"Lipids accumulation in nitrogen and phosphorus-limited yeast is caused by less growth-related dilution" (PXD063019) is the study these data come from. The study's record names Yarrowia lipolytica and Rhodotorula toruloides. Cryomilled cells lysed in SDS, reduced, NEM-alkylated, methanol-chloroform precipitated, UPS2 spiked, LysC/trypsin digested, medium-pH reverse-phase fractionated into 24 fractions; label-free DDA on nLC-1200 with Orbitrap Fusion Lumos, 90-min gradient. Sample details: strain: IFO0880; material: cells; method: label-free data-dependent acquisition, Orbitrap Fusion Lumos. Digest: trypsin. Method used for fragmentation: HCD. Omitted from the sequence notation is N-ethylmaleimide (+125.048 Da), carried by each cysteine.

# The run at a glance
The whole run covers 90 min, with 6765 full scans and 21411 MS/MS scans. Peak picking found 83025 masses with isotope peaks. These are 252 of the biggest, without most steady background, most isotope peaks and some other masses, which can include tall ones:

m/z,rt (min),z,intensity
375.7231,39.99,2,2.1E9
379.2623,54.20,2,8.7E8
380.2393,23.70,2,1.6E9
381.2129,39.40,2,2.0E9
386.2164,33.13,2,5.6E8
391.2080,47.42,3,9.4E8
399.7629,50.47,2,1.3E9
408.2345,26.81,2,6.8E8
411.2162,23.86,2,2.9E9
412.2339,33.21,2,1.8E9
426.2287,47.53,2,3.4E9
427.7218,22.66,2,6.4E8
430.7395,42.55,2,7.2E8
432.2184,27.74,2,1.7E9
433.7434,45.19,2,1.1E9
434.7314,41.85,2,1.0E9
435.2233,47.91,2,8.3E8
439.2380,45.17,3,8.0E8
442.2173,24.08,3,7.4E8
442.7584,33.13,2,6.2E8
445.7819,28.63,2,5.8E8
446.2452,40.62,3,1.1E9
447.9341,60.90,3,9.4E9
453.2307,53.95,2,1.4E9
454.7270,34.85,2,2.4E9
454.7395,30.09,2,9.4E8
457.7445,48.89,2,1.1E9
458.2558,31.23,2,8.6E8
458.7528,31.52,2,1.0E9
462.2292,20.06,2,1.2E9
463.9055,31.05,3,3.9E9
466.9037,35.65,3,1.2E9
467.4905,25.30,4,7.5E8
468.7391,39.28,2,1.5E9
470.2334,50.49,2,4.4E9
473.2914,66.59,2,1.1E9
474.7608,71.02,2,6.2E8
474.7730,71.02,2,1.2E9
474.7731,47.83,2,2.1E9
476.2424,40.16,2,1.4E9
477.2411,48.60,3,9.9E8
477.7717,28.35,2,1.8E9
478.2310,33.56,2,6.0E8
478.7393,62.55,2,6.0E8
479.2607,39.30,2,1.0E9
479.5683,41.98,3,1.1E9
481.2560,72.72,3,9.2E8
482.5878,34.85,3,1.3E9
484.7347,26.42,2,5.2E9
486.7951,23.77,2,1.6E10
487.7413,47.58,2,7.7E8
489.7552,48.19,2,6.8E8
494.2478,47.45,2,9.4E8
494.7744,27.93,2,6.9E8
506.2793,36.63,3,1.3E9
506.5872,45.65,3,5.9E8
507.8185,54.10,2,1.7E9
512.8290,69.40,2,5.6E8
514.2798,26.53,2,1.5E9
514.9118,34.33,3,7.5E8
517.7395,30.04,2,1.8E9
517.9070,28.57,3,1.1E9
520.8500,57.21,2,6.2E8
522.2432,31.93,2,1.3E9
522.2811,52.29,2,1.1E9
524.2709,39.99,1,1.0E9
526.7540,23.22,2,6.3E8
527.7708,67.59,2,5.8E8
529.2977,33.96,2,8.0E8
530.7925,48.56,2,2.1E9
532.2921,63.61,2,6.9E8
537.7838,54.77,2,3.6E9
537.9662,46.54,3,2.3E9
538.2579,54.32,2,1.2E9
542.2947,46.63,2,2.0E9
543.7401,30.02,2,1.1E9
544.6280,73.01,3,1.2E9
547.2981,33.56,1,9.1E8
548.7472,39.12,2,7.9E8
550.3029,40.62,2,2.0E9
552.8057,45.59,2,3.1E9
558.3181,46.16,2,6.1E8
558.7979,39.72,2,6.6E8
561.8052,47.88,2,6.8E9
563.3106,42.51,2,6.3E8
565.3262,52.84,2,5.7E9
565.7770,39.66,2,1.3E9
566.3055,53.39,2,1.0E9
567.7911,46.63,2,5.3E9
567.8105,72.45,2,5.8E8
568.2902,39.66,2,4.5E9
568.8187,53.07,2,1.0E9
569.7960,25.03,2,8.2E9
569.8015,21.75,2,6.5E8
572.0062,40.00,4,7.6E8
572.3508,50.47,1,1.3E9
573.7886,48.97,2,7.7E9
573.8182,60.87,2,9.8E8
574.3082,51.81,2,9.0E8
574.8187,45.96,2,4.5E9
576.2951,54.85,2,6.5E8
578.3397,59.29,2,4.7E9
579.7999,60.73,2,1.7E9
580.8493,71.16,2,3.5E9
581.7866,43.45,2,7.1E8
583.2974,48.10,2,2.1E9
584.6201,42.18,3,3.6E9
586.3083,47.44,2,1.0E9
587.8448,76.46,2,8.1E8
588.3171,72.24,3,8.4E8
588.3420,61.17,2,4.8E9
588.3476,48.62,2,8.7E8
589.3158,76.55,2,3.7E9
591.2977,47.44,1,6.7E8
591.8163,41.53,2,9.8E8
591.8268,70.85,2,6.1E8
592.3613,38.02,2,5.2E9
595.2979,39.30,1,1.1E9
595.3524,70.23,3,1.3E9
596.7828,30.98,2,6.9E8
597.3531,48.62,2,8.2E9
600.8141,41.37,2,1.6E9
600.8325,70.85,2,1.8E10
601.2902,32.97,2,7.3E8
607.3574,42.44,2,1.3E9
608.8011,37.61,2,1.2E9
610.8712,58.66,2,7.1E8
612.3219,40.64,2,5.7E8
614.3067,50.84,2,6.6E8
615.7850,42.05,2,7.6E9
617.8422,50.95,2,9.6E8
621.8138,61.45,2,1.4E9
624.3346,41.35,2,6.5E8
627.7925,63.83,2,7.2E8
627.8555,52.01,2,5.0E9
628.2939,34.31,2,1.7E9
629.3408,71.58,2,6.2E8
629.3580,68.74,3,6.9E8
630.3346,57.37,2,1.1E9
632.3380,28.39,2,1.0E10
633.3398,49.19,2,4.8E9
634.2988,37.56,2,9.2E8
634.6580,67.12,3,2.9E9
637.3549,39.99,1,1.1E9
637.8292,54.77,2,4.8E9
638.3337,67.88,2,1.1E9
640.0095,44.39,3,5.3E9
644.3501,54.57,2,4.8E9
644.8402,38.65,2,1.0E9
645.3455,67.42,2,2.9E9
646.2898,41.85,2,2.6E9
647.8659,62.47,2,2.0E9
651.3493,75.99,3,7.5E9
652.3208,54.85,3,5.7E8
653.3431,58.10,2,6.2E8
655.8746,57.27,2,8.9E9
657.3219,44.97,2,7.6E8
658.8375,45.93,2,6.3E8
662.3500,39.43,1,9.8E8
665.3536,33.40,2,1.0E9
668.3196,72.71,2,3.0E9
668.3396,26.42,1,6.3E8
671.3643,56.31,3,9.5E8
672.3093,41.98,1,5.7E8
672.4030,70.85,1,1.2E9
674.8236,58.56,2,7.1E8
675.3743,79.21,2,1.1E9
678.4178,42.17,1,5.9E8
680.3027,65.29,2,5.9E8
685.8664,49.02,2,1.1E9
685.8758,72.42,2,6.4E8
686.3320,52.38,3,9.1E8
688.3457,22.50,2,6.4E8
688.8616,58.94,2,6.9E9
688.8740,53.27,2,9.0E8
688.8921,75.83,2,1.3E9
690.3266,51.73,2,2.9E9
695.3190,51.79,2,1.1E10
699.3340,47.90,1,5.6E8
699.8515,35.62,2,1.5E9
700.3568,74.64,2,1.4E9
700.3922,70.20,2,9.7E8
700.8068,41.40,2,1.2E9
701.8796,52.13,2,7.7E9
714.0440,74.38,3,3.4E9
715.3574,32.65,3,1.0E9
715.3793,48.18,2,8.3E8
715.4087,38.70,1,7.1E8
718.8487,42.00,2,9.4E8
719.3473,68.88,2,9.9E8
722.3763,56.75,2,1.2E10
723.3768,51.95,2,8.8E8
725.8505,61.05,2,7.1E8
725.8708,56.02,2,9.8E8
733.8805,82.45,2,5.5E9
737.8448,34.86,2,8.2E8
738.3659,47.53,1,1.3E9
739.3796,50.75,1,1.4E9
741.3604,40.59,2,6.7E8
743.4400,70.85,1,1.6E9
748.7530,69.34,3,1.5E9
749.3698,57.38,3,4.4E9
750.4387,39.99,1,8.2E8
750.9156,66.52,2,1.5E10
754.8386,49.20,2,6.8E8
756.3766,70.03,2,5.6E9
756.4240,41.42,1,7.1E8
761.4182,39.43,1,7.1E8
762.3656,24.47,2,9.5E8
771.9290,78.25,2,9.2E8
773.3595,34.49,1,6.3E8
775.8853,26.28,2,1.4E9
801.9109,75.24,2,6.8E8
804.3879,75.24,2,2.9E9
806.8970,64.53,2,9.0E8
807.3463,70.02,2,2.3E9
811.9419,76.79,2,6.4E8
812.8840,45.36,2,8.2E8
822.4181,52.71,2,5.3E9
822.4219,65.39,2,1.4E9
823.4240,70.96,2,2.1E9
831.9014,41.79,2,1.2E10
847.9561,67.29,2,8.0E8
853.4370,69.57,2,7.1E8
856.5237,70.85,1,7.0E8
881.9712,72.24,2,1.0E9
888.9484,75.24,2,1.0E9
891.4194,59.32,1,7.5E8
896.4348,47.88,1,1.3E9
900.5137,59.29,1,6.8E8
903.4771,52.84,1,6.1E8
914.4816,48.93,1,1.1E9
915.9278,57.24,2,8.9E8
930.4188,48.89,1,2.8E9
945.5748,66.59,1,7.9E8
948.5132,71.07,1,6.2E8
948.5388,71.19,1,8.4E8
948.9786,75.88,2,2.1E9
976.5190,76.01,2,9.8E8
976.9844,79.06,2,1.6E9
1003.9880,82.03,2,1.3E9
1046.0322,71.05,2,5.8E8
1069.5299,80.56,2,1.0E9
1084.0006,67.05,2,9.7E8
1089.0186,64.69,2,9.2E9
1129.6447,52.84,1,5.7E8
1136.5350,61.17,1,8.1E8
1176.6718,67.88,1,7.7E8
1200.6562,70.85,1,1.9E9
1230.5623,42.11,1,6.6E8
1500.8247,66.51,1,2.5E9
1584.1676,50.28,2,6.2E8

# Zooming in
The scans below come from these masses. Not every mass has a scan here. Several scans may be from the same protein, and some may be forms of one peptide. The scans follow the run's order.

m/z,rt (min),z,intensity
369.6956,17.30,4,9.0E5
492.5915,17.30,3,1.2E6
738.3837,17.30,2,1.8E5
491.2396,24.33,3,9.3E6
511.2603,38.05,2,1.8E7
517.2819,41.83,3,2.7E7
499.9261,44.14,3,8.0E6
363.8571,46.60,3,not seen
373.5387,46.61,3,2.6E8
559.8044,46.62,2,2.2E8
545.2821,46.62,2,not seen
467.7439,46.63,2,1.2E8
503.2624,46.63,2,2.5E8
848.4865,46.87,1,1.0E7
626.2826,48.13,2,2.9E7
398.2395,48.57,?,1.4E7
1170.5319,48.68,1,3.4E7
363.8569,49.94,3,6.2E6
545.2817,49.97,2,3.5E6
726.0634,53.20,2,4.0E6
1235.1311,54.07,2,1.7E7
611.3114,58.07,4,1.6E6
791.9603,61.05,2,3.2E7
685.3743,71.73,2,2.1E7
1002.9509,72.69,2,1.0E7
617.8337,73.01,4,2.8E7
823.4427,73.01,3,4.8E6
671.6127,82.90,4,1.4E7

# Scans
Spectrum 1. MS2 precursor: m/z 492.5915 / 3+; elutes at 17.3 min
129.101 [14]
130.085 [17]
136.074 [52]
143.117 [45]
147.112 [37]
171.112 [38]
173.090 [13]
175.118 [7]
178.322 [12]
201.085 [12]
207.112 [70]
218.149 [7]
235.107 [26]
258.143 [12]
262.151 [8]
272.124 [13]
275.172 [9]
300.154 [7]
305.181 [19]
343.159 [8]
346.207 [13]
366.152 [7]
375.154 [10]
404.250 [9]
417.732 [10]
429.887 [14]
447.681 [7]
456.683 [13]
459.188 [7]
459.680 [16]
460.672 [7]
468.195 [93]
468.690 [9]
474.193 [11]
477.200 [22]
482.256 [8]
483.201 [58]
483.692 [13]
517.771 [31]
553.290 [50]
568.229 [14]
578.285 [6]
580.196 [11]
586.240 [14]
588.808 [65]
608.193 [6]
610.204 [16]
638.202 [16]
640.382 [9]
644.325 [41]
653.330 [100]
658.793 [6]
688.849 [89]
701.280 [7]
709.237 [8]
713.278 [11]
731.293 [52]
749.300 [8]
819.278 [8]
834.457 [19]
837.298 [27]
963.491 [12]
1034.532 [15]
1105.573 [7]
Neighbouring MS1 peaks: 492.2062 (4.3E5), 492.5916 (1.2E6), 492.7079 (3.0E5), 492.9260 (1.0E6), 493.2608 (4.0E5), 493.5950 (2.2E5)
Ion assignments:
* 147.112 = y1 +K
* 218.149 = y2 +A
* 305.181 = y3 +S
* 404.250 = y4 +V
* 640.382 = y6 +HV
* 834.457 = y8 +GH
* 417.732 = y8^2
* 963.491 = y9 +E
* 482.256 = y9^2
* 1034.532 = y10 +A
* 517.771 = y10^2
* 1105.573 = y11 +A
* 553.290 = y11^2
* 588.808 = y12^2 +A
* 653.330 = y13^2 +E
* 688.849 = y14^2 +A
* 171.112 = b2 +VA
* 300.154 = b3 +E
* 129.101 = y1-18
* 130.085 = y1-17
* 644.325 = y13-18^2
* 143.117 = a2
* 173.090 = AE-28 internal
* 201.085 = AE internal
* 258.143 = VSA internal
* 272.124 = AEA internal
* 343.159 = AEAA internal
Plausible peptides:
  VAEAAAEGHHVVSAK (0.99)

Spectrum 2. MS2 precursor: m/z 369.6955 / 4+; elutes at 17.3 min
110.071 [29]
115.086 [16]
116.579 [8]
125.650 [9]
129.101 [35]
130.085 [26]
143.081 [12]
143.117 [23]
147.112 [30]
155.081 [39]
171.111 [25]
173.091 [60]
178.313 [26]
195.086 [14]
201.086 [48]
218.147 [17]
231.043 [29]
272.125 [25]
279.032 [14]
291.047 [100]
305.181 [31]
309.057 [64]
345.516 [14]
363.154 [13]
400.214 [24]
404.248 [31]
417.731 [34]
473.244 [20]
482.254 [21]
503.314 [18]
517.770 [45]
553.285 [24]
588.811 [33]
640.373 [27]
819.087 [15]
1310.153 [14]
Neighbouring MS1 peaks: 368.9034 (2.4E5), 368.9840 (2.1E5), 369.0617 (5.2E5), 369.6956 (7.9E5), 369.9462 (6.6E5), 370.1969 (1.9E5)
The same neutral mass as scan 1, in a different charge state and at about the same time. Shared peaks include that scan's y3, y4, y6, y8^2, y9^2, y10^2, y11^2 and y12^2.
Ion assignments:
* 147.112 = y1 +K
* 218.147 = y2 +A
* 305.181 = y3 +S
* 404.248 = y4 +V
* 503.314 = y5 +V
* 640.373 = y6 +H
* 417.731 = y8^2 +GH
* 482.254 = y9^2 +E
* 517.770 = y10^2 +A
* 345.516 = y10^3
* 553.285 = y11^2 +A
* 588.811 = y12^2 +A
* 171.111 = b2 +VA
* 129.101 = y1-18
* 130.085 = y1-17
* 473.244 = y9-18^2
* 143.117 = a2
* 115.086 = AA-28 internal
* 143.081 = AA internal
* 173.091 = AE-28 internal
* 195.086 = GH internal
* 201.086 = AE internal
* 272.125 = AEA internal
* 110.071 = immonium H
Plausible peptides:
  VAEAAAEGHHVVSAK (0.99)

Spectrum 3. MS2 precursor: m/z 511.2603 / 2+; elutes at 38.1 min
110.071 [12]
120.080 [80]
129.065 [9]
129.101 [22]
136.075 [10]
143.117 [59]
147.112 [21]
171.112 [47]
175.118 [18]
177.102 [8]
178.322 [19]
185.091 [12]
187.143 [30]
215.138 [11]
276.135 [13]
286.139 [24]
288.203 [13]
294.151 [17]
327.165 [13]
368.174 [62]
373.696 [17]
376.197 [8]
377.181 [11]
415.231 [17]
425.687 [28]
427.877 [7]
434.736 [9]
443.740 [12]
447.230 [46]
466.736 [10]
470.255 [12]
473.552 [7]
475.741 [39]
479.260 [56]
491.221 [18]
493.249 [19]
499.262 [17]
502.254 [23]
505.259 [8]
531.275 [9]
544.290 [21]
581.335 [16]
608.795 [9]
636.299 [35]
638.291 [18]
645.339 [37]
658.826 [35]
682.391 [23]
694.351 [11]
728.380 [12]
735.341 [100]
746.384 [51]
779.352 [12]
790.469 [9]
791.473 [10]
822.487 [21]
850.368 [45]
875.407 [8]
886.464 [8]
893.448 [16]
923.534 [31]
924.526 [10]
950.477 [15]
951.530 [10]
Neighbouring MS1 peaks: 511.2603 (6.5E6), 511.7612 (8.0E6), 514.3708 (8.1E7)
Ion assignments:
* 147.112 = y1 +K
* 294.151 = y2 +M[Oxidation]
* 544.290 = y4 +HL
* 645.339 = y5 +T
* 746.384 = y6 +T
* 373.696 = y6^2
* 893.448 = y7 +F
* 447.230 = y7^2
* 950.477 = y8 +G
* 475.741 = y8^2
* 129.065 = b2 +AG
* 276.135 = b3 +F
* 377.181 = b4 +T
* 728.380 = b7 +THL
* 875.407 = b8 +M[Oxidation]
* 129.101 = y1-18
* 682.391 = y6-64
* 415.231 = y7-64^2
* 443.740 = y8-64^2
* 466.736 = y8-18^2
* 479.260 = precursor-64^2
* 502.254 = precursor-18^2
* 110.071 = immonium H
* 120.080 = immonium F
Plausible peptides:
  AGFTTHLM[Oxidation]K (0.95)

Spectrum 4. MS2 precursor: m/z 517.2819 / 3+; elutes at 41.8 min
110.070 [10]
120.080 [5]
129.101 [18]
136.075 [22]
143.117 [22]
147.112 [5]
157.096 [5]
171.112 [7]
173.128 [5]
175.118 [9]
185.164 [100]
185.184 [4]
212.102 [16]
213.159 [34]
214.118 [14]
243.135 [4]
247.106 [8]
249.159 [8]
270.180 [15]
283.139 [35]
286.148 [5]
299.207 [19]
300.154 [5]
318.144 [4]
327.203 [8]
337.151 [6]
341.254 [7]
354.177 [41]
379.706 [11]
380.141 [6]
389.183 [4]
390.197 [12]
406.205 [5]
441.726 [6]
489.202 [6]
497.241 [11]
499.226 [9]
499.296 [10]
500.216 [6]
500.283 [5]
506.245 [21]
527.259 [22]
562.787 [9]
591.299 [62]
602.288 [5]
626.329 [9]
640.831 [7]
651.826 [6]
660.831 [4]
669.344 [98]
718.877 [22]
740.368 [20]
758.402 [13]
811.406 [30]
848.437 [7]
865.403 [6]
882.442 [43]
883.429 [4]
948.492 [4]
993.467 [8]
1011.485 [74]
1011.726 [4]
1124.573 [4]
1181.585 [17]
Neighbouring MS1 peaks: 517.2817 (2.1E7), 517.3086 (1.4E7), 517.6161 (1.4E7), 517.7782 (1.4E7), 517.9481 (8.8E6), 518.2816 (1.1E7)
Ion assignments:
* 147.112 = y1 +K
* 390.197 = y3 +NE
* 527.259 = y4 +H
* 626.329 = y5 +V
* 740.368 = y6 +N
* 811.406 = y7 +A
* 406.205 = y7^2
* 882.442 = y8 +A
* 441.726 = y8^2
* 1011.485 = y9 +E
* 506.245 = y9^2
* 1124.573 = y10 +I
* 562.787 = y10^2
* 1181.585 = y11 +G
* 591.299 = y11^2
* 640.831 = y12^2 +V
* 669.344 = y13^2 +G
* 718.877 = y14^2 +V
* 213.159 = b2 +LV
* 270.180 = b3 +G
* 129.101 = y1-18
* 993.467 = y9-18
* 497.241 = y9-18^2
* 660.831 = y13-17^2
* 185.164 = a2
* 143.117 = GI-28 internal
* 157.096 = VG internal
* 171.112 = GI internal
* 214.118 = NV internal
* 243.135 = IE internal
* 300.154 = GIE internal
* 327.203 = GVGI internal
* 110.070 = immonium H
Plausible peptides:
  LVGVGIEAANVHNEK (0.99)

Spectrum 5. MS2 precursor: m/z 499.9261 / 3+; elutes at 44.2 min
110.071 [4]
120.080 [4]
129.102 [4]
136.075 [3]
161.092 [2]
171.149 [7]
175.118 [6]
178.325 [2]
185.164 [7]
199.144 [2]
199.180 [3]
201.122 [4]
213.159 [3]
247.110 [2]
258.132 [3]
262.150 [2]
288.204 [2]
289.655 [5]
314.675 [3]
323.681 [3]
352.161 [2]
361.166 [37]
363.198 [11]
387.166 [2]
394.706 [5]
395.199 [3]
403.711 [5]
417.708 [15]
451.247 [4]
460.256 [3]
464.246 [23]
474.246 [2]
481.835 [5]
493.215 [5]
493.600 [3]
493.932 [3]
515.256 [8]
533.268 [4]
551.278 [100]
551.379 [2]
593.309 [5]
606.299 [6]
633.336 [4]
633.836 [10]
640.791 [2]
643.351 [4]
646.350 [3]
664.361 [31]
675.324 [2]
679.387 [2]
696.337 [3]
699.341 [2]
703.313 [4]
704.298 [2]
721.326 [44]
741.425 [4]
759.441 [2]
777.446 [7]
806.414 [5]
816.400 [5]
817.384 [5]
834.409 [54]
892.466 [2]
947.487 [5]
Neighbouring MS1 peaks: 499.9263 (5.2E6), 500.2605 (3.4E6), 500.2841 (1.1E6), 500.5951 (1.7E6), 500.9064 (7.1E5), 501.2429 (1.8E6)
Ion assignments:
* 175.118 = y1 +R
* 262.150 = y2 +S
* 363.198 = y3 +T
* 464.246 = y4 +T
* 551.278 = y5 +S
* 664.361 = y6 +L
* 777.446 = y7 +L
* 892.466 = y8 +D
* 493.215 = b5
* 247.110 = b5^2
* 606.299 = b6 +L
* 721.326 = b7 +D
* 361.166 = b7^2
* 834.409 = b8 +L
* 417.708 = b8^2
* 947.487 = b9 +L
* 474.246 = b9^2
* 533.268 = y5-18
* 646.350 = y6-18
* 323.681 = y6-18^2
* 759.441 = y7-18
* 703.313 = b7-18
* 704.298 = b7-17
* 352.161 = b7-18^2
* 816.400 = b8-18
* 817.384 = b8-17
* 806.414 = a8
* 201.122 = LS internal
* 110.071 = immonium H
Plausible peptides:
  PSHGNLDLLSTTSR (0.99)

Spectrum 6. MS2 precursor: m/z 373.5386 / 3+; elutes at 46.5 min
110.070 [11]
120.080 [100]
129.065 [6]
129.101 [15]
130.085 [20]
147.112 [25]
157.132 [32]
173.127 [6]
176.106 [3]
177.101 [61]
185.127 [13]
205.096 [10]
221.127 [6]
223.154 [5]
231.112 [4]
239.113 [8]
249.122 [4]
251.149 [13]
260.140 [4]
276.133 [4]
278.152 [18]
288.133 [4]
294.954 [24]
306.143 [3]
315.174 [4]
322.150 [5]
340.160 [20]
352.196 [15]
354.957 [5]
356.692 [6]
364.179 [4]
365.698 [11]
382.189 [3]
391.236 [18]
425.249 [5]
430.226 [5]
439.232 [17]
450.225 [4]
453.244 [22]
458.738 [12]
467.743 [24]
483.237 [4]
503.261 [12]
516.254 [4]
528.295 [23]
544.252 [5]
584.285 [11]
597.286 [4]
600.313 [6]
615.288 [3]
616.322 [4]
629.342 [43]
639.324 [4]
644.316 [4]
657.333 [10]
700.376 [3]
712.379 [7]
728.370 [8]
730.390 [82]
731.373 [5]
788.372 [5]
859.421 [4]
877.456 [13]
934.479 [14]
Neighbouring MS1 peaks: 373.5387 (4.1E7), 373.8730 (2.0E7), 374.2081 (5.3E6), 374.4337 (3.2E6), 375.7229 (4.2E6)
Ion assignments:
* 147.112 = y1 +K
* 278.152 = y2 +M
* 391.236 = y3 +L
* 528.295 = y4 +H
* 629.342 = y5 +T
* 315.174 = y5^2
* 730.390 = y6 +T
* 365.698 = y6^2
* 877.456 = y7 +F
* 439.232 = y7^2
* 934.479 = y8 +G
* 467.743 = y8^2
* 503.261 = y9^2 +A
* 185.127 = b2 +IA
* 728.370 = b7
* 129.101 = y1-18
* 130.085 = y1-17
* 260.140 = y2-18
* 712.379 = y6-18
* 356.692 = y6-18^2
* 430.226 = y7-18^2
* 458.738 = y8-18^2
* 157.132 = a2
* 700.376 = a7
* 129.065 = AG internal
* 177.101 = GF-28 internal
* 205.096 = GF internal
* 221.127 = FT-28 internal
* 223.154 = HL-28 internal
* 231.112 = FT-18 internal
* 239.113 = TH internal
* 249.122 = FT internal
* 251.149 = HL internal
* 276.133 = AGF internal
* 288.133 = GFT-18 internal
* 306.143 = GFT internal
* 322.150 = TTH-18 internal
* 340.160 = TTH internal
* 352.196 = THL internal
* 382.189 = HLM internal
* 453.244 = TTHL internal
* 483.237 = THLM internal
* 110.070 = immonium H
* 120.080 = immonium F
Plausible peptides:
  IAGFTTHLMK (0.99)

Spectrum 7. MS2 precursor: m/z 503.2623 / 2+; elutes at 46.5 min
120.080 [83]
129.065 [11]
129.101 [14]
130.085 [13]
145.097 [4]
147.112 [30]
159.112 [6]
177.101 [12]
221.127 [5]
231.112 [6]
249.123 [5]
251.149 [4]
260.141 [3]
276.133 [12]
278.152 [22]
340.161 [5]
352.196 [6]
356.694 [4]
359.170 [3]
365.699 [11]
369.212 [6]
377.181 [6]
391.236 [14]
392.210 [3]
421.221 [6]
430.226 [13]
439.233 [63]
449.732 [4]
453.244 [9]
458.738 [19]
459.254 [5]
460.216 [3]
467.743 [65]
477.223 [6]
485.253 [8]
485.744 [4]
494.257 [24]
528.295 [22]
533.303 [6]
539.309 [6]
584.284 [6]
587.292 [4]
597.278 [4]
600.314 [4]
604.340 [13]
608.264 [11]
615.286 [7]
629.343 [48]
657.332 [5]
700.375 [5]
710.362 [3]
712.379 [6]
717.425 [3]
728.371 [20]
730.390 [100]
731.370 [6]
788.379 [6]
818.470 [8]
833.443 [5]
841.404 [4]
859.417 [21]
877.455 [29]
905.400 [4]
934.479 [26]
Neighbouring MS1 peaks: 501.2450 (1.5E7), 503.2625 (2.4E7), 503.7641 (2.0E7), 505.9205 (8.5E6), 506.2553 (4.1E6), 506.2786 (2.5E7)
Against scan 3, the neutral mass is about 16.00 Da lighter. Recurring here: scan 3's b2, b3, b4, b7 and y1. Shifted by that mass: that scan's b8 to 859.417, y2 to 278.152, y4 to 528.295, y5 to 629.343, y6 to 730.390.
Ion assignments:
* 147.112 = y1 +K
* 278.152 = y2 +M
* 391.236 = y3 +L
* 528.295 = y4 +H
* 629.343 = y5 +T
* 730.390 = y6 +T
* 365.699 = y6^2
* 877.455 = y7 +F
* 439.233 = y7^2
* 934.479 = y8 +G
* 467.743 = y8^2
* 129.065 = b2 +AG
* 276.133 = b3 +F
* 377.181 = b4 +T
* 615.286 = b6 +TH
* 728.371 = b7 +L
* 859.417 = b8 +M
* 129.101 = y1-18
* 130.085 = y1-17
* 260.141 = y2-18
* 712.379 = y6-18
* 356.694 = y6-18^2
* 430.226 = y7-18^2
* 458.738 = y8-18^2
* 359.170 = b4-18
* 460.216 = b5-18
* 597.278 = b6-18
* 710.362 = b7-18
* 841.404 = b8-18
* 587.292 = a6
* 700.375 = a7
* 494.257 = precursor-18^2
* 221.127 = FT-28 internal
* 231.112 = FT-18 internal
* 249.123 = FT internal
* 251.149 = HL internal
* 340.161 = TTH internal
* 352.196 = THL internal
* 453.244 = TTHL internal
* 120.080 = immonium F
Plausible peptides:
  AGFTTHLMK (0.99)

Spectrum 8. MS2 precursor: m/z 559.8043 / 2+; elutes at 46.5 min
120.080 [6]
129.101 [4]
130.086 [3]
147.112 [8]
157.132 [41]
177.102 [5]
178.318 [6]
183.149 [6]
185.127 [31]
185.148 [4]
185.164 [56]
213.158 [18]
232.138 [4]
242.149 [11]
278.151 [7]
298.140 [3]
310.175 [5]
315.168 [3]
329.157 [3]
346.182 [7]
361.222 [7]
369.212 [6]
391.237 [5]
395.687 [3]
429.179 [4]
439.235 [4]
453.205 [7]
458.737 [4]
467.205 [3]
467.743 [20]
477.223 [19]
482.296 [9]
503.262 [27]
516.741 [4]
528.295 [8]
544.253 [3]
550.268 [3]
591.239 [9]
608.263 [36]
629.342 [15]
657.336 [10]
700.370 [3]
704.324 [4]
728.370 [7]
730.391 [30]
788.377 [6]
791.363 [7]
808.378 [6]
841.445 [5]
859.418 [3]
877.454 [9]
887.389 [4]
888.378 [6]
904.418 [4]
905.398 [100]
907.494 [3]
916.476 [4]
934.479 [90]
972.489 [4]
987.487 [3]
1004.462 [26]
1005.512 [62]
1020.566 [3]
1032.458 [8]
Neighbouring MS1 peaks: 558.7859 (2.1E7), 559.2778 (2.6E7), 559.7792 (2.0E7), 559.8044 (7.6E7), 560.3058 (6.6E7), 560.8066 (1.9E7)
The same neutral mass as scan 6, in a different charge state and at about the same time. Recurring here: that scan's y4, y5, y6, y7, y7^2, y8, y8^2 and y9^2.
Ion assignments:
* 147.112 = y1 +K
* 278.151 = y2 +M
* 391.237 = y3 +L
* 528.295 = y4 +H
* 629.342 = y5 +T
* 730.391 = y6 +T
* 877.454 = y7 +F
* 439.235 = y7^2
* 934.479 = y8 +G
* 467.743 = y8^2
* 1005.512 = y9 +A
* 503.262 = y9^2
* 185.127 = b2 +IA
* 242.149 = b3 +G
* 728.370 = b7
* 841.445 = b8 +L
* 972.489 = b9 +M
* 129.101 = y1-18
* 130.086 = y1-17
* 916.476 = y8-18
* 458.737 = y8-18^2
* 157.132 = a2
* 700.370 = a7
* 120.080 = immonium F
Plausible peptides:
  IAGFTTHLMK (0.99)

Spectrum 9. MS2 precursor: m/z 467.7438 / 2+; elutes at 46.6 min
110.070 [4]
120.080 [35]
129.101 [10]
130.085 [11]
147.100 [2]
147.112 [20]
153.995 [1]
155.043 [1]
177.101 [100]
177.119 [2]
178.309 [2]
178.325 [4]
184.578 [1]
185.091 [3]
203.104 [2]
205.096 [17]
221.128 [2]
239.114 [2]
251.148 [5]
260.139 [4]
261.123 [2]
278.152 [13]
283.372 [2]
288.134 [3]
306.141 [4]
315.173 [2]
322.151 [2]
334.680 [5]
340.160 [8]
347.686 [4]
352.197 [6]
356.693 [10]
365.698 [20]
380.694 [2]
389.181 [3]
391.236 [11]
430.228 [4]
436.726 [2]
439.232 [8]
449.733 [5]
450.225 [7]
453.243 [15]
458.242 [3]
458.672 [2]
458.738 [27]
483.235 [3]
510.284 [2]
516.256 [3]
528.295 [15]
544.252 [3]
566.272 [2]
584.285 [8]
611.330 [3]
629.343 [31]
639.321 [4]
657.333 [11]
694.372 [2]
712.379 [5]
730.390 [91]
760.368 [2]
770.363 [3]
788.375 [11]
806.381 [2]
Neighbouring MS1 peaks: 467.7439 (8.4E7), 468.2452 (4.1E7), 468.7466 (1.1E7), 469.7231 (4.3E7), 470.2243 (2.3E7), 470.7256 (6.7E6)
Relative to scan 7, this peptide measures about 71.04 Da lighter. The two peak together, so the shorter may have broken off the longer in the ion source. Recurring here: that scan's y1, y2, y3, y4, y5, y6, y6^2 and y7^2. Moved by the same mass: that scan's b3 to 205.096 (b2 here), b4 to 306.141 (b3 here), b6 to 544.252 (b5 here), b7 to 657.333 (b6 here), b8 to 788.375 (b7 here).
Ion assignments:
* 147.112 = y1 +K
* 278.152 = y2 +M
* 391.236 = y3 +L
* 528.295 = y4 +H
* 629.343 = y5 +T
* 315.173 = y5^2
* 730.390 = y6 +T
* 365.698 = y6^2
* 439.232 = y7^2 +F
* 205.096 = b2 +GF
* 306.141 = b3 +T
* 544.252 = b5 +TH
* 657.333 = b6 +L
* 788.375 = b7 +M
* 129.101 = y1-18
* 130.085 = y1-17
* 260.139 = y2-18
* 261.123 = y2-17
* 510.284 = y4-18
* 611.330 = y5-18
* 712.379 = y6-18
* 356.693 = y6-18^2
* 430.228 = y7-18^2
* 288.134 = b3-18
* 389.181 = b4-18
* 639.321 = b6-18
* 770.363 = b7-18
* 177.101 = a2
* 516.256 = a5
* 458.738 = precursor-18^2
* 185.091 = TT-18 internal
* 203.104 = TT internal
* 239.114 = TH internal
* 251.148 = HL internal
* 322.151 = TTH-18 internal
* 340.160 = TTH internal
* 352.197 = THL internal
* 453.243 = TTHL internal
* 483.235 = THLM internal
* 110.070 = immonium H
* 120.080 = immonium F
Plausible peptides:
  GFTTHLMK (0.99)

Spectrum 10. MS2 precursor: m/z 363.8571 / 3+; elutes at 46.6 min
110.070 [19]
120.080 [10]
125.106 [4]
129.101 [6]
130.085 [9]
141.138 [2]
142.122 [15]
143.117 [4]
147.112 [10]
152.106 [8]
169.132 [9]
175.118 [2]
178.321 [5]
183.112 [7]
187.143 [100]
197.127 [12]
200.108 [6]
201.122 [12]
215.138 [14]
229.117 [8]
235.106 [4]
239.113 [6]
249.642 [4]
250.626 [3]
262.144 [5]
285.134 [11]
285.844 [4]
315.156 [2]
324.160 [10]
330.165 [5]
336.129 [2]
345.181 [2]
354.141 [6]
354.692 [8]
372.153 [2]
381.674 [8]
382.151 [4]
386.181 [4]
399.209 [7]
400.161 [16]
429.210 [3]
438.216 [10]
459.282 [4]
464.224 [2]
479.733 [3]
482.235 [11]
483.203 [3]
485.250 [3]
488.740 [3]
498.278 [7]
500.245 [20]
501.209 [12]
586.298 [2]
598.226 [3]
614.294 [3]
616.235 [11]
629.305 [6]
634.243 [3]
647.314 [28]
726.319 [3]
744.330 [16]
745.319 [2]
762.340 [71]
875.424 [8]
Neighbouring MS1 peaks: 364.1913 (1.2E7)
Ion assignments:
* 147.112 = y1 +K
* 500.245 = y4 +HTN[Deamidated]
* 250.626 = y4^2
* 647.314 = y5 +F
* 324.160 = y5^2
* 762.340 = y6 +D
* 381.674 = y6^2
* 875.424 = y7 +L
* 438.216 = y7^2
* 488.740 = y8^2 +T
* 215.138 = b2 +LT
* 129.101 = y1-18
* 130.085 = y1-17
* 482.235 = y4-18
* 629.305 = y5-18
* 315.156 = y5-18^2
* 744.330 = y6-18
* 745.319 = y6-17
* 429.210 = y7-18^2
* 479.733 = y8-18^2
* 197.127 = b2-18
* 187.143 = a2
* 201.122 = LD-28 internal
* 229.117 = LD internal
* 239.113 = HT internal
* 285.134 = FH internal
* 330.165 = TLD internal
* 336.129 = HTN[Deamidated]-18 internal
* 354.141 = HTN[Deamidated] internal
* 386.181 = FHT internal
* 400.161 = DFH internal
* 501.209 = DFHT internal
* 110.070 = immonium H
* 120.080 = immonium F
Plausible peptides:
  LTLDFHTN[Deamidated]K (0.99)

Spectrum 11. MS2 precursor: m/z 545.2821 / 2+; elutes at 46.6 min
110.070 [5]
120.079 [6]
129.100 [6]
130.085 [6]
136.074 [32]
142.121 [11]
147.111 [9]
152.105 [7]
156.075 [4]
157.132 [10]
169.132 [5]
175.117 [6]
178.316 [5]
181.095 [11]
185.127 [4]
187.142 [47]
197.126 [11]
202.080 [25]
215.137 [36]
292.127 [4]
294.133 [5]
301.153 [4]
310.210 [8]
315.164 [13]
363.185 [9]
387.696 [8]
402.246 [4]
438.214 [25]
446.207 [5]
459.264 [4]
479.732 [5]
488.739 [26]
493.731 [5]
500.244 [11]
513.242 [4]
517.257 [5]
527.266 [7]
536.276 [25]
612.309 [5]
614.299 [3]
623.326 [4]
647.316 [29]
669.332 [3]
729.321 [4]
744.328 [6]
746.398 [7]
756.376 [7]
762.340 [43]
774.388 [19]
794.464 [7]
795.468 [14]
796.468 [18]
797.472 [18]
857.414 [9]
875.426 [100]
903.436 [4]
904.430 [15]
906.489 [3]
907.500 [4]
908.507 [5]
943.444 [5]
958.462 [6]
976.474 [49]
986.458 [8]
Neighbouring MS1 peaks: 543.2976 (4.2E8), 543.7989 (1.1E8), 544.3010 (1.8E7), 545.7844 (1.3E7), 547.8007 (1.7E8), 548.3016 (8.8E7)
Same neutral mass as scan 10, at another charge and at about the same time. The peaks in common include scan 10's b2, y1, y4, y5, y6, y7, y7^2 and y8^2.
Ion assignments:
* 147.111 = y1 +K
* 363.185 = y3 +TN[Deamidated]
* 500.244 = y4 +H
* 647.316 = y5 +F
* 762.340 = y6 +D
* 875.426 = y7 +L
* 438.214 = y7^2
* 976.474 = y8 +T
* 488.739 = y8^2
* 215.137 = b2 +LT
* 943.444 = b8
* 129.100 = y1-18
* 130.085 = y1-17
* 744.328 = y6-18
* 857.414 = y7-18
* 958.462 = y8-18
* 479.732 = y8-18^2
* 197.126 = b2-18
* 310.210 = b3-18
* 187.142 = a2
* 536.276 = precursor-18^2
* 513.242 = LDFH internal
* 110.070 = immonium H
* 120.079 = immonium F
Plausible peptides:
  LTLDFHTN[Deamidated]K (0.98)

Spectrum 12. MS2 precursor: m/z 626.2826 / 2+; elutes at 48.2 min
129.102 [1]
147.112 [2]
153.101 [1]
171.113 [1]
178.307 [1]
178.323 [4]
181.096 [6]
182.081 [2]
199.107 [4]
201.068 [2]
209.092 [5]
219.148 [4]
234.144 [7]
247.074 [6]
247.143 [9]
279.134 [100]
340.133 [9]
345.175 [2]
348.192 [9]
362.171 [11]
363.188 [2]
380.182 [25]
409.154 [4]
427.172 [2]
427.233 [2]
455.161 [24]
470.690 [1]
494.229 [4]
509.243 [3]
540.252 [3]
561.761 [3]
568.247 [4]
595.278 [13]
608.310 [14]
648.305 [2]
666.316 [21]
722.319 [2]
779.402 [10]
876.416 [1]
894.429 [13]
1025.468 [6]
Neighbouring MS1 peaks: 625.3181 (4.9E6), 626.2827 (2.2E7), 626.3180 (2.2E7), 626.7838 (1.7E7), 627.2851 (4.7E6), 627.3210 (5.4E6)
Ion assignments:
* 147.112 = y1 +K
* 234.144 = y2 +S
* 363.188 = y3 +E
* 494.229 = y4 +M
* 595.278 = y5 +T
* 666.316 = y6 +A
* 779.402 = y7 +L
* 894.429 = y8 +D
* 1025.468 = y9 +M
* 561.761 = y10^2 +P
* 129.102 = y1-18
* 345.175 = y3-18
* 648.305 = y6-18
* 876.416 = y8-18
* 209.092 = b2-18
* 340.133 = b3-18
* 455.161 = b4-18
* 568.247 = b5-18
* 199.107 = a2
Plausible peptides:
  EPMDLATMESK (0.99)

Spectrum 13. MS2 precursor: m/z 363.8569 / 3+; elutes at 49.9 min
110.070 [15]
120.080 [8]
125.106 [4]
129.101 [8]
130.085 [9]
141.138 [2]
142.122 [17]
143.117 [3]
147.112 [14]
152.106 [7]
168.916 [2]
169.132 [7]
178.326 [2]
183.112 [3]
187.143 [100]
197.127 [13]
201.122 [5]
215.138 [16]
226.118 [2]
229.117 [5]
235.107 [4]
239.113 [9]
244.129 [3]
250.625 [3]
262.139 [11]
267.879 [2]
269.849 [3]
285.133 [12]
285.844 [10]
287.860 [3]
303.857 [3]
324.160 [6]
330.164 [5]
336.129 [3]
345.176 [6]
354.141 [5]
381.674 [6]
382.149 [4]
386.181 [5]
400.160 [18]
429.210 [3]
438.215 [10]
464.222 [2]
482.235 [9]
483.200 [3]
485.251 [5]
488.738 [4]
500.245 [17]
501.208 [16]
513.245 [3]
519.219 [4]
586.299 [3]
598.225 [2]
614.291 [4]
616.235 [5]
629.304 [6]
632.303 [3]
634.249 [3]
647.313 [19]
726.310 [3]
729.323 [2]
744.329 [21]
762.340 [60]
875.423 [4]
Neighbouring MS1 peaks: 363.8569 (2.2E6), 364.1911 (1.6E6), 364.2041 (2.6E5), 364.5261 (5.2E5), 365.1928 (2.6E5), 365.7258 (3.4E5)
The same precursor as scan 10, but 3 min later. Shared peaks include scan 10's y4^2, y5, y5^2, y6, y6^2, y7, y7^2 and y8^2.
Ion assignments:
* 147.112 = y1 +K
* 262.139 = y2 +N[Deamidated]
* 500.245 = y4 +HT
* 250.625 = y4^2
* 647.313 = y5 +F
* 324.160 = y5^2
* 762.340 = y6 +D
* 381.674 = y6^2
* 875.423 = y7 +L
* 438.215 = y7^2
* 488.738 = y8^2 +T
* 215.138 = b2 +LT
* 129.101 = y1-18
* 130.085 = y1-17
* 244.129 = y2-18
* 345.176 = y3-18
* 482.235 = y4-18
* 629.304 = y5-18
* 744.329 = y6-18
* 429.210 = y7-18^2
* 197.127 = b2-18
* 187.143 = a2
* 201.122 = LD-28 internal
* 229.117 = LD internal
* 239.113 = HT internal
* 285.133 = FH internal
* 330.164 = TLD internal
* 336.129 = HTN[Deamidated]-18 internal
* 354.141 = HTN[Deamidated] internal
* 386.181 = FHT internal
* 400.160 = DFH internal
* 501.208 = DFHT internal
* 513.245 = LDFH internal
* 110.070 = immonium H
* 120.080 = immonium F
Plausible peptides:
  LTLDFHTN[Deamidated]K (0.99)

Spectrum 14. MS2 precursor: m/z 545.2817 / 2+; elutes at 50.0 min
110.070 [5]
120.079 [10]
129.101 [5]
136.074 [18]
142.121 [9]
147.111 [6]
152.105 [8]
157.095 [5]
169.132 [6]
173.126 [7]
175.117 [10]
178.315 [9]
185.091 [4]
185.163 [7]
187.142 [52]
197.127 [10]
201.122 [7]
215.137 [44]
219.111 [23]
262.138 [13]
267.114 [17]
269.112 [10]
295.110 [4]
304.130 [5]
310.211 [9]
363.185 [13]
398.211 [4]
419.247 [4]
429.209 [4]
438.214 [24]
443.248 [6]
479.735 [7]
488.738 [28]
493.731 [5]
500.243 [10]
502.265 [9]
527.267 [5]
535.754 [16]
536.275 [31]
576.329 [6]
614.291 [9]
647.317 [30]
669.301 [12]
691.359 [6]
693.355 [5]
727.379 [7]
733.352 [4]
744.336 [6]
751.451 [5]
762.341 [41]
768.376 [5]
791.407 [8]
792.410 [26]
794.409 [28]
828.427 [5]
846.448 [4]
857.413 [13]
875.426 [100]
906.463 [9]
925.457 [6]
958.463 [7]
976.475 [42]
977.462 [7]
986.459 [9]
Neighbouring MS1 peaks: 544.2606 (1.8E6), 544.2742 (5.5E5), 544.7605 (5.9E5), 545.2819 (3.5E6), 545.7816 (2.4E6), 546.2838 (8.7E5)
Same neutral mass as scan 13, at another charge and at about the same time. The peaks in common include that scan's y1, y2, y4, y5, y6, y7, y7^2 and y8^2.
Ion assignments:
* 147.111 = y1 +K
* 262.138 = y2 +N[Deamidated]
* 363.185 = y3 +T
* 500.243 = y4 +H
* 647.317 = y5 +F
* 762.341 = y6 +D
* 875.426 = y7 +L
* 438.214 = y7^2
* 976.475 = y8 +T
* 488.738 = y8^2
* 215.137 = b2 +LT
* 443.248 = b4 +LD
* 727.379 = b6 +FH
* 828.427 = b7 +T
* 129.101 = y1-18
* 744.336 = y6-18
* 857.413 = y7-18
* 429.209 = y7-18^2
* 958.463 = y8-18
* 479.735 = y8-18^2
* 197.127 = b2-18
* 310.211 = b3-18
* 925.457 = b8-18
* 187.142 = a2
* 536.275 = precursor-18^2
* 110.070 = immonium H
* 120.079 = immonium F
Plausible peptides:
  LTLDFHTN[Deamidated]K (0.99)

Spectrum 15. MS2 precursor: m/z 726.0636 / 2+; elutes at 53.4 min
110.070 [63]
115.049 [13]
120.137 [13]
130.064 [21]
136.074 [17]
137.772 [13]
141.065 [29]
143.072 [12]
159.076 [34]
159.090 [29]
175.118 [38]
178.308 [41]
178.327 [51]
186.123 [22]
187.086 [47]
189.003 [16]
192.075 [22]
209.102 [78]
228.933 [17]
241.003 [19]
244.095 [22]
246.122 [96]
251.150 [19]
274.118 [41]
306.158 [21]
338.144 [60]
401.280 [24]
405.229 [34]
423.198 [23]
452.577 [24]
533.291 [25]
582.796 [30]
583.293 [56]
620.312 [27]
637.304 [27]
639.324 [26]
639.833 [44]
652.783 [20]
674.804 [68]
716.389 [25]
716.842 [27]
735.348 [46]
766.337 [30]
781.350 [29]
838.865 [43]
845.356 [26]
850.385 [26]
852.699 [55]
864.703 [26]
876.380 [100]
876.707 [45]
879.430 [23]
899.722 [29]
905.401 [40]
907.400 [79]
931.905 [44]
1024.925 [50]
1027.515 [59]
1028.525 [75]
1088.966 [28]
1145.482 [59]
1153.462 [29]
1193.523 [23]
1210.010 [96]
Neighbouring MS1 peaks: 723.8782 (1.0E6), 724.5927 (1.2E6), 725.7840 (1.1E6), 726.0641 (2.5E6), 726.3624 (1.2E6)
Ion assignments: nothing assigned
Plausible peptides: no confident match

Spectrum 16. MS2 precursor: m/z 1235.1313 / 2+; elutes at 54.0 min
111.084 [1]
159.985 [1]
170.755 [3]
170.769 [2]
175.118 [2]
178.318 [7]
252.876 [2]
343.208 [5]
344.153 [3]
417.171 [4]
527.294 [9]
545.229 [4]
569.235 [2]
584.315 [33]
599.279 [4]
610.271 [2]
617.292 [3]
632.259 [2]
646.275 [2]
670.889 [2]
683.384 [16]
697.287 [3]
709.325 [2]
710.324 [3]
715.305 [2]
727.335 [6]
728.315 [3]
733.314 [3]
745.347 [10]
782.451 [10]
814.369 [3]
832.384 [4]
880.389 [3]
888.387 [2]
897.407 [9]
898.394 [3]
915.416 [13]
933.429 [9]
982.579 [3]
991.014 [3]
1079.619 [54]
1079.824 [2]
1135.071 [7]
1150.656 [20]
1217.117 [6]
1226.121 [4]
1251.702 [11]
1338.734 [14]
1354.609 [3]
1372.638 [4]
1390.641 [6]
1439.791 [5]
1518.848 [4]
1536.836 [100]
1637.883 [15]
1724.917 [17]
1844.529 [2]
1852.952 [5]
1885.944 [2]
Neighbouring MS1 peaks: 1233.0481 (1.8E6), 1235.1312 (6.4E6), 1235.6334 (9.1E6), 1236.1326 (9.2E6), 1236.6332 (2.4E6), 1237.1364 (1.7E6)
Ion assignments:
* 175.118 = y1 +R
* 343.208 = y3 +PA
* 527.294 = y5 +PS
* 584.315 = y6 +G
* 683.384 = y7 +V
* 782.451 = y8 +V
* 1079.619 = y11 +PSL
* 1150.656 = y12 +A
* 1251.702 = y13 +T
* 1338.734 = y14 +S
* 1439.791 = y15 +T
* 1536.836 = y16 +P
* 1637.883 = y17 +T
* 1724.917 = y18 +S
* 991.014 = y20^2 +QQ
* 1135.071 = y24^2
* 617.292 = b7
* 745.347 = b8 +Q
* 832.384 = b9 +S
* 933.429 = b10 +T
* 1390.641 = b15
* 1885.944 = b20
* 599.279 = b7-18
* 727.335 = b8-18
* 728.315 = b8-17
* 814.369 = b9-18
* 915.416 = b10-18
* 1372.638 = b15-18
* 1226.121 = precursor-18^2
* 344.153 = SQQ internal
Plausible peptides:
  SISGGSQQSTPTSTAPSLVVGPSPAR (0.99)

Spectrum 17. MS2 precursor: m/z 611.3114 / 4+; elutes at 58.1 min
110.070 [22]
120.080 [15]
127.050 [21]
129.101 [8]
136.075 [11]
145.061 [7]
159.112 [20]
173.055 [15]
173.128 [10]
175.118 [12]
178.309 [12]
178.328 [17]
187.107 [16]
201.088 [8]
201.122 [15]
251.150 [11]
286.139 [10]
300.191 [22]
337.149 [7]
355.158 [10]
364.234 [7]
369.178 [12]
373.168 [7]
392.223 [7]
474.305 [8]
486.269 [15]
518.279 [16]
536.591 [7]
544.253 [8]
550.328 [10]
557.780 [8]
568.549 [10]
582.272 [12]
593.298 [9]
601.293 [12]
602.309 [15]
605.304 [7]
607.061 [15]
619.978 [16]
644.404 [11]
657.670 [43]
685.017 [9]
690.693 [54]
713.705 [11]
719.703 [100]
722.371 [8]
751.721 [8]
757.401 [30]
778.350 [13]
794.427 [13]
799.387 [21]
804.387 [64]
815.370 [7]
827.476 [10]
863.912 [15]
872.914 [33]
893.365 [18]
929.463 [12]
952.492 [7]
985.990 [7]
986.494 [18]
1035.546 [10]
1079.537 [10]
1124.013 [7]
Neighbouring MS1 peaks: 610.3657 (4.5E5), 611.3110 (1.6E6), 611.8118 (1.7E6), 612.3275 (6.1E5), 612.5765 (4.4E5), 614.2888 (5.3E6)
Ion assignments:
* 486.269 = y4
* 601.293 = y5 +D
* 827.476 = y7 +LL
* 804.387 = y14^2
* 536.591 = y14^3
* 872.914 = y15^2 +H
* 582.272 = y15^3
* 929.463 = y16^2 +I
* 619.978 = y16^3
* 985.990 = y17^2 +L
* 657.670 = y17^3
* 1035.546 = y18^2 +V
* 690.693 = y18^3
* 719.703 = y19^3 +S
* 757.401 = y20^3 +L
* 173.055 = b2 +GD
* 286.139 = b3 +L
* 373.168 = b4 +S
* 129.101 = y1-18
* 863.912 = y15-18^2
* 355.158 = b4-18
* 799.387 = b15-18^2
* 145.061 = a2
* 607.061 = precursor-17^4
* 159.112 = SV-28 internal
* 173.128 = LS-28 internal
* 187.107 = SV internal
* 201.122 = LS internal
* 251.150 = IH internal
* 300.191 = LSV internal
* 364.234 = LIH internal
* 110.070 = immonium H
Plausible peptides:
  GDLSVLIHPNTHDSELLDHTTK (0.90)

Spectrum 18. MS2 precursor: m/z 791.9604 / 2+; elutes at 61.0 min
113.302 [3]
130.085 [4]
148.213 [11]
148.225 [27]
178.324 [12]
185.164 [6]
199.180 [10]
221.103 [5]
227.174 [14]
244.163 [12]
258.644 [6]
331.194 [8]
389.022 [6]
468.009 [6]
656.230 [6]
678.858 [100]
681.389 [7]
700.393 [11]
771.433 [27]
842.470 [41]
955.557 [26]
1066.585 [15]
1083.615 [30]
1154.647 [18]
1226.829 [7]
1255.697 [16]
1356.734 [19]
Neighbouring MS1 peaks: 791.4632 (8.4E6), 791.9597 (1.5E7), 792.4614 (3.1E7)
Ion assignments:
* 244.163 = y2 +PK
* 331.194 = y3 +S
* 700.393 = y6 +LQQ
* 771.433 = y7 +A
* 842.470 = y8 +A
* 955.557 = y9 +L
* 1083.615 = y10 +Q
* 1154.647 = y11 +A
* 1255.697 = y12 +T
* 1356.734 = y13 +T
* 227.174 = b2 +LL
* 130.085 = y1-17
* 1066.585 = y10-17
* 199.180 = a2
Plausible peptides:
  LLTTAQLAALQQSPK (0.99)

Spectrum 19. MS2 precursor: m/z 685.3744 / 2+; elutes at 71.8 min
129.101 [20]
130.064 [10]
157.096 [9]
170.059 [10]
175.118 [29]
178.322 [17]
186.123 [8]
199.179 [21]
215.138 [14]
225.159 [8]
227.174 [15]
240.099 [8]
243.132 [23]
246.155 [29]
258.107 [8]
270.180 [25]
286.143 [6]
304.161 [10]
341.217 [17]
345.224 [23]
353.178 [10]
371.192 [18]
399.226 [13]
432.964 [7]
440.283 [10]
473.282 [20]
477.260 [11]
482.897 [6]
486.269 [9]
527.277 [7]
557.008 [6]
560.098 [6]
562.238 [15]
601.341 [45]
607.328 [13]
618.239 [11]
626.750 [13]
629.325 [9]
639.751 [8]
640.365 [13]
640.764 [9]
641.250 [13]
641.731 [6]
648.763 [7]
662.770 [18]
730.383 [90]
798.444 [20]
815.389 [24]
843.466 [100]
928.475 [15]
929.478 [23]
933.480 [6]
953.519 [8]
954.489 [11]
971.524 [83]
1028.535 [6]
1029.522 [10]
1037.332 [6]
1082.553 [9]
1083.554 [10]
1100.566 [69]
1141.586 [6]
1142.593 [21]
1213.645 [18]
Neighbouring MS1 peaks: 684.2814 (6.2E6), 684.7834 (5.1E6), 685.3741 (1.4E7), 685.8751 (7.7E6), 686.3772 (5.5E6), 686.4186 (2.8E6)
Ion assignments:
* 175.118 = y1 +R
* 246.155 = y2 +A
* 345.224 = y3 +V
* 473.282 = y4 +Q
* 601.341 = y5 +Q
* 730.383 = y6 +E
* 843.466 = y7 +L
* 971.524 = y8 +Q
* 486.269 = y8^2
* 1100.566 = y9 +E
* 1213.645 = y10 +L
* 607.328 = y10^2
* 157.096 = b2 +GV
* 270.180 = b3 +L
* 399.226 = b4 +E
* 527.277 = b5 +Q
* 640.365 = b6 +L
* 953.519 = y8-18
* 954.489 = y8-17
* 477.260 = y8-18^2
* 1082.553 = y9-18
* 129.101 = a2
* 215.138 = LE-28 internal
* 240.099 = EQ-18 internal
* 243.132 = LE internal
* 258.107 = EQ internal
* 353.178 = LEQ-18 internal
* 371.192 = LEQ internal
* 1083.554 = y9-18+i
Plausible peptides:
  GVLEQLEQQVAR (0.99)

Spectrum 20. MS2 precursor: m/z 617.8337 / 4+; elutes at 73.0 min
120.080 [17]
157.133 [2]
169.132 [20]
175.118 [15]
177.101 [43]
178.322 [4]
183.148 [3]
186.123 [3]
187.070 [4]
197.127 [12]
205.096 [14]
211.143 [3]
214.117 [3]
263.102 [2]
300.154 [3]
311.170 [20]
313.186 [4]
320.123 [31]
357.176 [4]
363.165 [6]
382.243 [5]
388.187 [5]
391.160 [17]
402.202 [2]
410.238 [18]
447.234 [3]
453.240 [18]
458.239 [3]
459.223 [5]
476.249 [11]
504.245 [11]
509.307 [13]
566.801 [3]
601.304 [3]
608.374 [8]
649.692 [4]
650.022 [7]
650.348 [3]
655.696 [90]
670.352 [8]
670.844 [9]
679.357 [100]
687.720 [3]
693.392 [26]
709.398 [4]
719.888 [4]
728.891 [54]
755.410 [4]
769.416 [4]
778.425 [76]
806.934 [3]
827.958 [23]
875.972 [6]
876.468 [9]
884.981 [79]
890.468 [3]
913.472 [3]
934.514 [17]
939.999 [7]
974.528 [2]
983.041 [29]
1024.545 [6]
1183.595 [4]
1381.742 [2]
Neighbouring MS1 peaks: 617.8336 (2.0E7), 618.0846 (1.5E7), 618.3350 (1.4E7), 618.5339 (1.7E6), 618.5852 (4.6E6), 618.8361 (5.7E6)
Ion assignments:
* 175.118 = y1 +R
* 566.801 = y9^2
* 679.357 = y11^2 +PQ
* 453.240 = y11^3
* 728.891 = y12^2 +V
* 778.425 = y13^2 +V
* 827.958 = y14^2 +V
* 884.981 = y15^2 +N
* 934.514 = y16^2 +V
* 983.041 = y17^2 +P
* 655.696 = y17^3
* 693.392 = y18^3 +L
* 755.410 = y20^3 +DA
* 205.096 = b2 +GF
* 320.123 = b3 +D
* 391.160 = b4 +A
* 504.245 = b5 +L
* 913.472 = b9
* 670.352 = y11-18^2
* 670.844 = y11-17^2
* 719.888 = y12-18^2
* 769.416 = y13-18^2
* 875.972 = y15-18^2
* 876.468 = y15-17^2
* 974.528 = y17-17^2
* 177.101 = a2
* 363.165 = a4
* 476.249 = a5
* 169.132 = PV-28 internal
* 183.148 = LP-28 internal
* 186.123 = VN-28 internal
* 187.070 = DA internal
* 197.127 = PV internal
* 211.143 = LP internal
* 214.117 = VN internal
* 263.102 = FD internal
* 300.154 = DAL internal
* 311.170 = PVN internal
* 313.186 = VNV internal
* 410.238 = PVNV internal
* 509.307 = PVNVV internal
* 608.374 = PVNVVV internal
* 120.080 = immonium F
Plausible peptides:
  GFDALPVNVVVPQTFNERPGRR (0.99)

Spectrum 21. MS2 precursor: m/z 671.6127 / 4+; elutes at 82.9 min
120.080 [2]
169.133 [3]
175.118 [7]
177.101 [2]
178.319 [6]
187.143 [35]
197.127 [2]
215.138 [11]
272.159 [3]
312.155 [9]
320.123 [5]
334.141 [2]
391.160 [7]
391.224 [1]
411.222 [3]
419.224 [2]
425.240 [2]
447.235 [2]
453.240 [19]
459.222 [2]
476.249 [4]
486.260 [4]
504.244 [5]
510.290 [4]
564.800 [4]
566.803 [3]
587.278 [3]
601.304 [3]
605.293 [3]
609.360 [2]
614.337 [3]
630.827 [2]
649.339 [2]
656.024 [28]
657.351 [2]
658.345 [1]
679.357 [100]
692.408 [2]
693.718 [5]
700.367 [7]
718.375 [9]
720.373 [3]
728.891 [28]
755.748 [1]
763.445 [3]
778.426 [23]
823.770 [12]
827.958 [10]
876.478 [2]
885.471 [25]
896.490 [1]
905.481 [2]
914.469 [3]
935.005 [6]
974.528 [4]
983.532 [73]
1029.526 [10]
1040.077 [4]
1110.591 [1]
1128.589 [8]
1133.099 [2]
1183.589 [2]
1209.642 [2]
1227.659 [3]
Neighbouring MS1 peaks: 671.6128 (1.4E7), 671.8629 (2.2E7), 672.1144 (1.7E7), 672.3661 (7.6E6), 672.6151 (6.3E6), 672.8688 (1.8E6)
Compared with scan 20, this peptide measures about 215.12 Da heavier. Recurring here: scan 20's y1, y9^2, y11^2, y11^3, y12^2, y13^2 and y14^2. Moved by the same mass: scan 20's b9 to 1128.589 (b11 here).
Ion assignments:
* 175.118 = y1 +R
* 566.803 = y9^2
* 630.827 = y10^2 +Q
* 679.357 = y11^2 +P
* 453.240 = y11^3
* 728.891 = y12^2 +V
* 486.260 = y12^3
* 778.426 = y13^2 +V
* 827.958 = y14^2 +V
* 885.471 = y15^2 +N[Deamidated]
* 935.005 = y16^2 +V
* 983.532 = y17^2 +P
* 656.024 = y17^3
* 1040.077 = y18^2 +L
* 693.718 = y18^3
* 1133.099 = y20^2 +DA
* 755.748 = y20^3
* 823.770 = y22^3 +GF
* 215.138 = b2 +TL
* 272.159 = b3 +G
* 419.224 = b4 +F
* 605.293 = b6 +DA
* 718.375 = b7 +L
* 1029.526 = b10 +PVN[Deamidated]
* 1128.589 = b11 +V
* 1227.659 = b12 +V
* 720.373 = y12-17^2
* 974.528 = y17-18^2
* 197.127 = b2-18
* 587.278 = b6-18
* 700.367 = b7-18
* 896.490 = b9-18
* 1110.591 = b11-18
* 1209.642 = b12-18
* 187.143 = a2
* 312.155 = PVN[Deamidated] internal
* 320.123 = GFD internal
* 334.141 = FDA internal
* 391.160 = FNE internal
* 411.222 = PVN[Deamidated]V internal
* 425.240 = LPVN[Deamidated] internal
* 510.290 = PVN[Deamidated]VV internal
* 609.360 = PVN[Deamidated]VVV internal
* 120.080 = immonium F
Plausible peptides:
  TLGFDALPVN[Deamidated]VVVPQTFNERPGRR (0.99)

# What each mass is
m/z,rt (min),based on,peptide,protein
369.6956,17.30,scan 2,VAEAAAEGHHVVSAK,histone acetyltransferase (A0A2T0ADI4)
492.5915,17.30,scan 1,VAEAAAEGHHVVSAK,histone acetyltransferase (A0A2T0ADI4)
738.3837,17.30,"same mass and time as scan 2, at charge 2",VAEAAAEGHHVVSAK,histone acetyltransferase (A0A2T0ADI4)
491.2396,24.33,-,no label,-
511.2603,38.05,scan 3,AGFTTHLM[Oxidation]K,40S ribosomal protein S17 (A0A2T0ADX7)
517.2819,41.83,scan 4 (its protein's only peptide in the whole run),LVGVGIEAANVHNEK,BY PROTMAP: gi|472587421|gb|EMS24920.1| DNA helicase [Rhodosporidium toruloides NP11] gi|647401353|emb|CDR47527.1| RHTO0S14e04874g1_1 [Rhodosporidium toruloides] (A0A0K3C9X3) (rests on one peptide)
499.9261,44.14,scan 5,PSHGNLDLLSTTSR,BY PROTMAP: gi|472586923|gb|EMS24422.1| Ankyrin repeat protein [Rhodosporidium toruloides NP11] gi|647394898|emb|CDR36133.1| RHTO0S01e14994g1_1 [Rhodosporidium toruloides] (A0A0K3C8M6)
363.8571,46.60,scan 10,LTLDFHTN[Deamidated]K,40S ribosomal protein S17 (A0A2T0ADX7)
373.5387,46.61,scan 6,IAGFTTHLMK,40S ribosomal protein S17 (A0A2T0ADX7)
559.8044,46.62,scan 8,IAGFTTHLMK,40S ribosomal protein S17 (A0A2T0ADX7)
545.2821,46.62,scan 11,LTLDFHTN[Deamidated]K,40S ribosomal protein S17 (A0A2T0ADX7)
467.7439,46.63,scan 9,GFTTHLMK,40S ribosomal protein S17 (A0A2T0ADX7)
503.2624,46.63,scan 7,AGFTTHLMK,40S ribosomal protein S17 (A0A2T0ADX7)
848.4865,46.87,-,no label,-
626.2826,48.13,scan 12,EPMDLATMESK,histone acetyltransferase (A0A2T0ADI4)
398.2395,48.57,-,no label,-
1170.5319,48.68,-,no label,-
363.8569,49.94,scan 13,LTLDFHTN[Deamidated]K,40S ribosomal protein S17 (A0A2T0ADX7)
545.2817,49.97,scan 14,LTLDFHTN[Deamidated]K,40S ribosomal protein S17 (A0A2T0ADX7)
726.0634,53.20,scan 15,no label,-
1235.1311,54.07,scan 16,SISGGSQQSTPTSTAPSLVVGPSPAR,BY PROTMAP: gi|472586923|gb|EMS24422.1| Ankyrin repeat protein [Rhodosporidium toruloides NP11] gi|647394898|emb|CDR36133.1| RHTO0S01e14994g1_1 [Rhodosporidium toruloides] (A0A0K3C8M6)
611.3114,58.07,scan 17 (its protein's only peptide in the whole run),GDLSVLIHPNTHDSELLDHTTK,"BY PROTMAP: gi|472587976|gb|EMS25472.1| DOPA 4,5-dioxygenase [Rhodosporidium toruloides NP11] gi|647401520|emb|CDR47814.1| RHTO0S15e02344g1_1 [Rhodosporidium toruloides] (A0A0K3CI59) (rests on one peptide)"
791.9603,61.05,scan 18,LLTTAQLAALQQSPK,Saccharopine dehydrogenase-domain containing protein (A0A2S9ZZ60)
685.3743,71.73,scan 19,GVLEQLEQQVAR,Saccharopine dehydrogenase-domain containing protein (A0A2S9ZZ60)
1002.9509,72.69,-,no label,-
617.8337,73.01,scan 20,GFDALPVNVVVPQTFNERPGRR,40S ribosomal protein S17 (A0A2T0ADX7)
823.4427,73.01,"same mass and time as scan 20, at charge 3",GFDALPVNVVVPQTFNERPGRR,40S ribosomal protein S17 (A0A2T0ADX7)
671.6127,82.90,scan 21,TLGFDALPVN[Deamidated]VVVPQTFNERPGRR,40S ribosomal protein S17 (A0A2T0ADX7)

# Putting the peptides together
- Scans 1, 2 and 12: 2 peptides of histone acetyltransferase (AAT19DRAFT_13098, A0A2T0ADI4). These scans cover residues 118-132 and 518-528 of its 582 residues.
- Scans 3, 6, 7, 8, 9, 10, 11, 13, 14, 20 and 21: 6 peptides of 40S ribosomal protein S17 (AAT19DRAFT_13224, A0A2T0ADX7). These scans cover residues 90-98, 116-125 and 176-199 of its 209 residues.
- Scans 5 and 16: 2 peptides of BY PROTMAP: gi|472586923|gb|EMS24422.1| Ankyrin repeat protein [Rhodosporidium toruloides NP11] gi|647394898|emb|CDR36133.1| RHTO0S01e14994g1_1 [Rhodosporidium toruloides] (FGENESH: predicted gene_1.691, A0A0K3C8M6). These scans cover residues 380-405 and 593-606 of its 632 residues.
- Scans 18 and 19: 2 peptides of Saccharopine dehydrogenase-domain containing protein (AAT19DRAFT_10577, A0A2S9ZZ60). These scans cover residues 380-394 and 1000-1011 of its 1012 residues.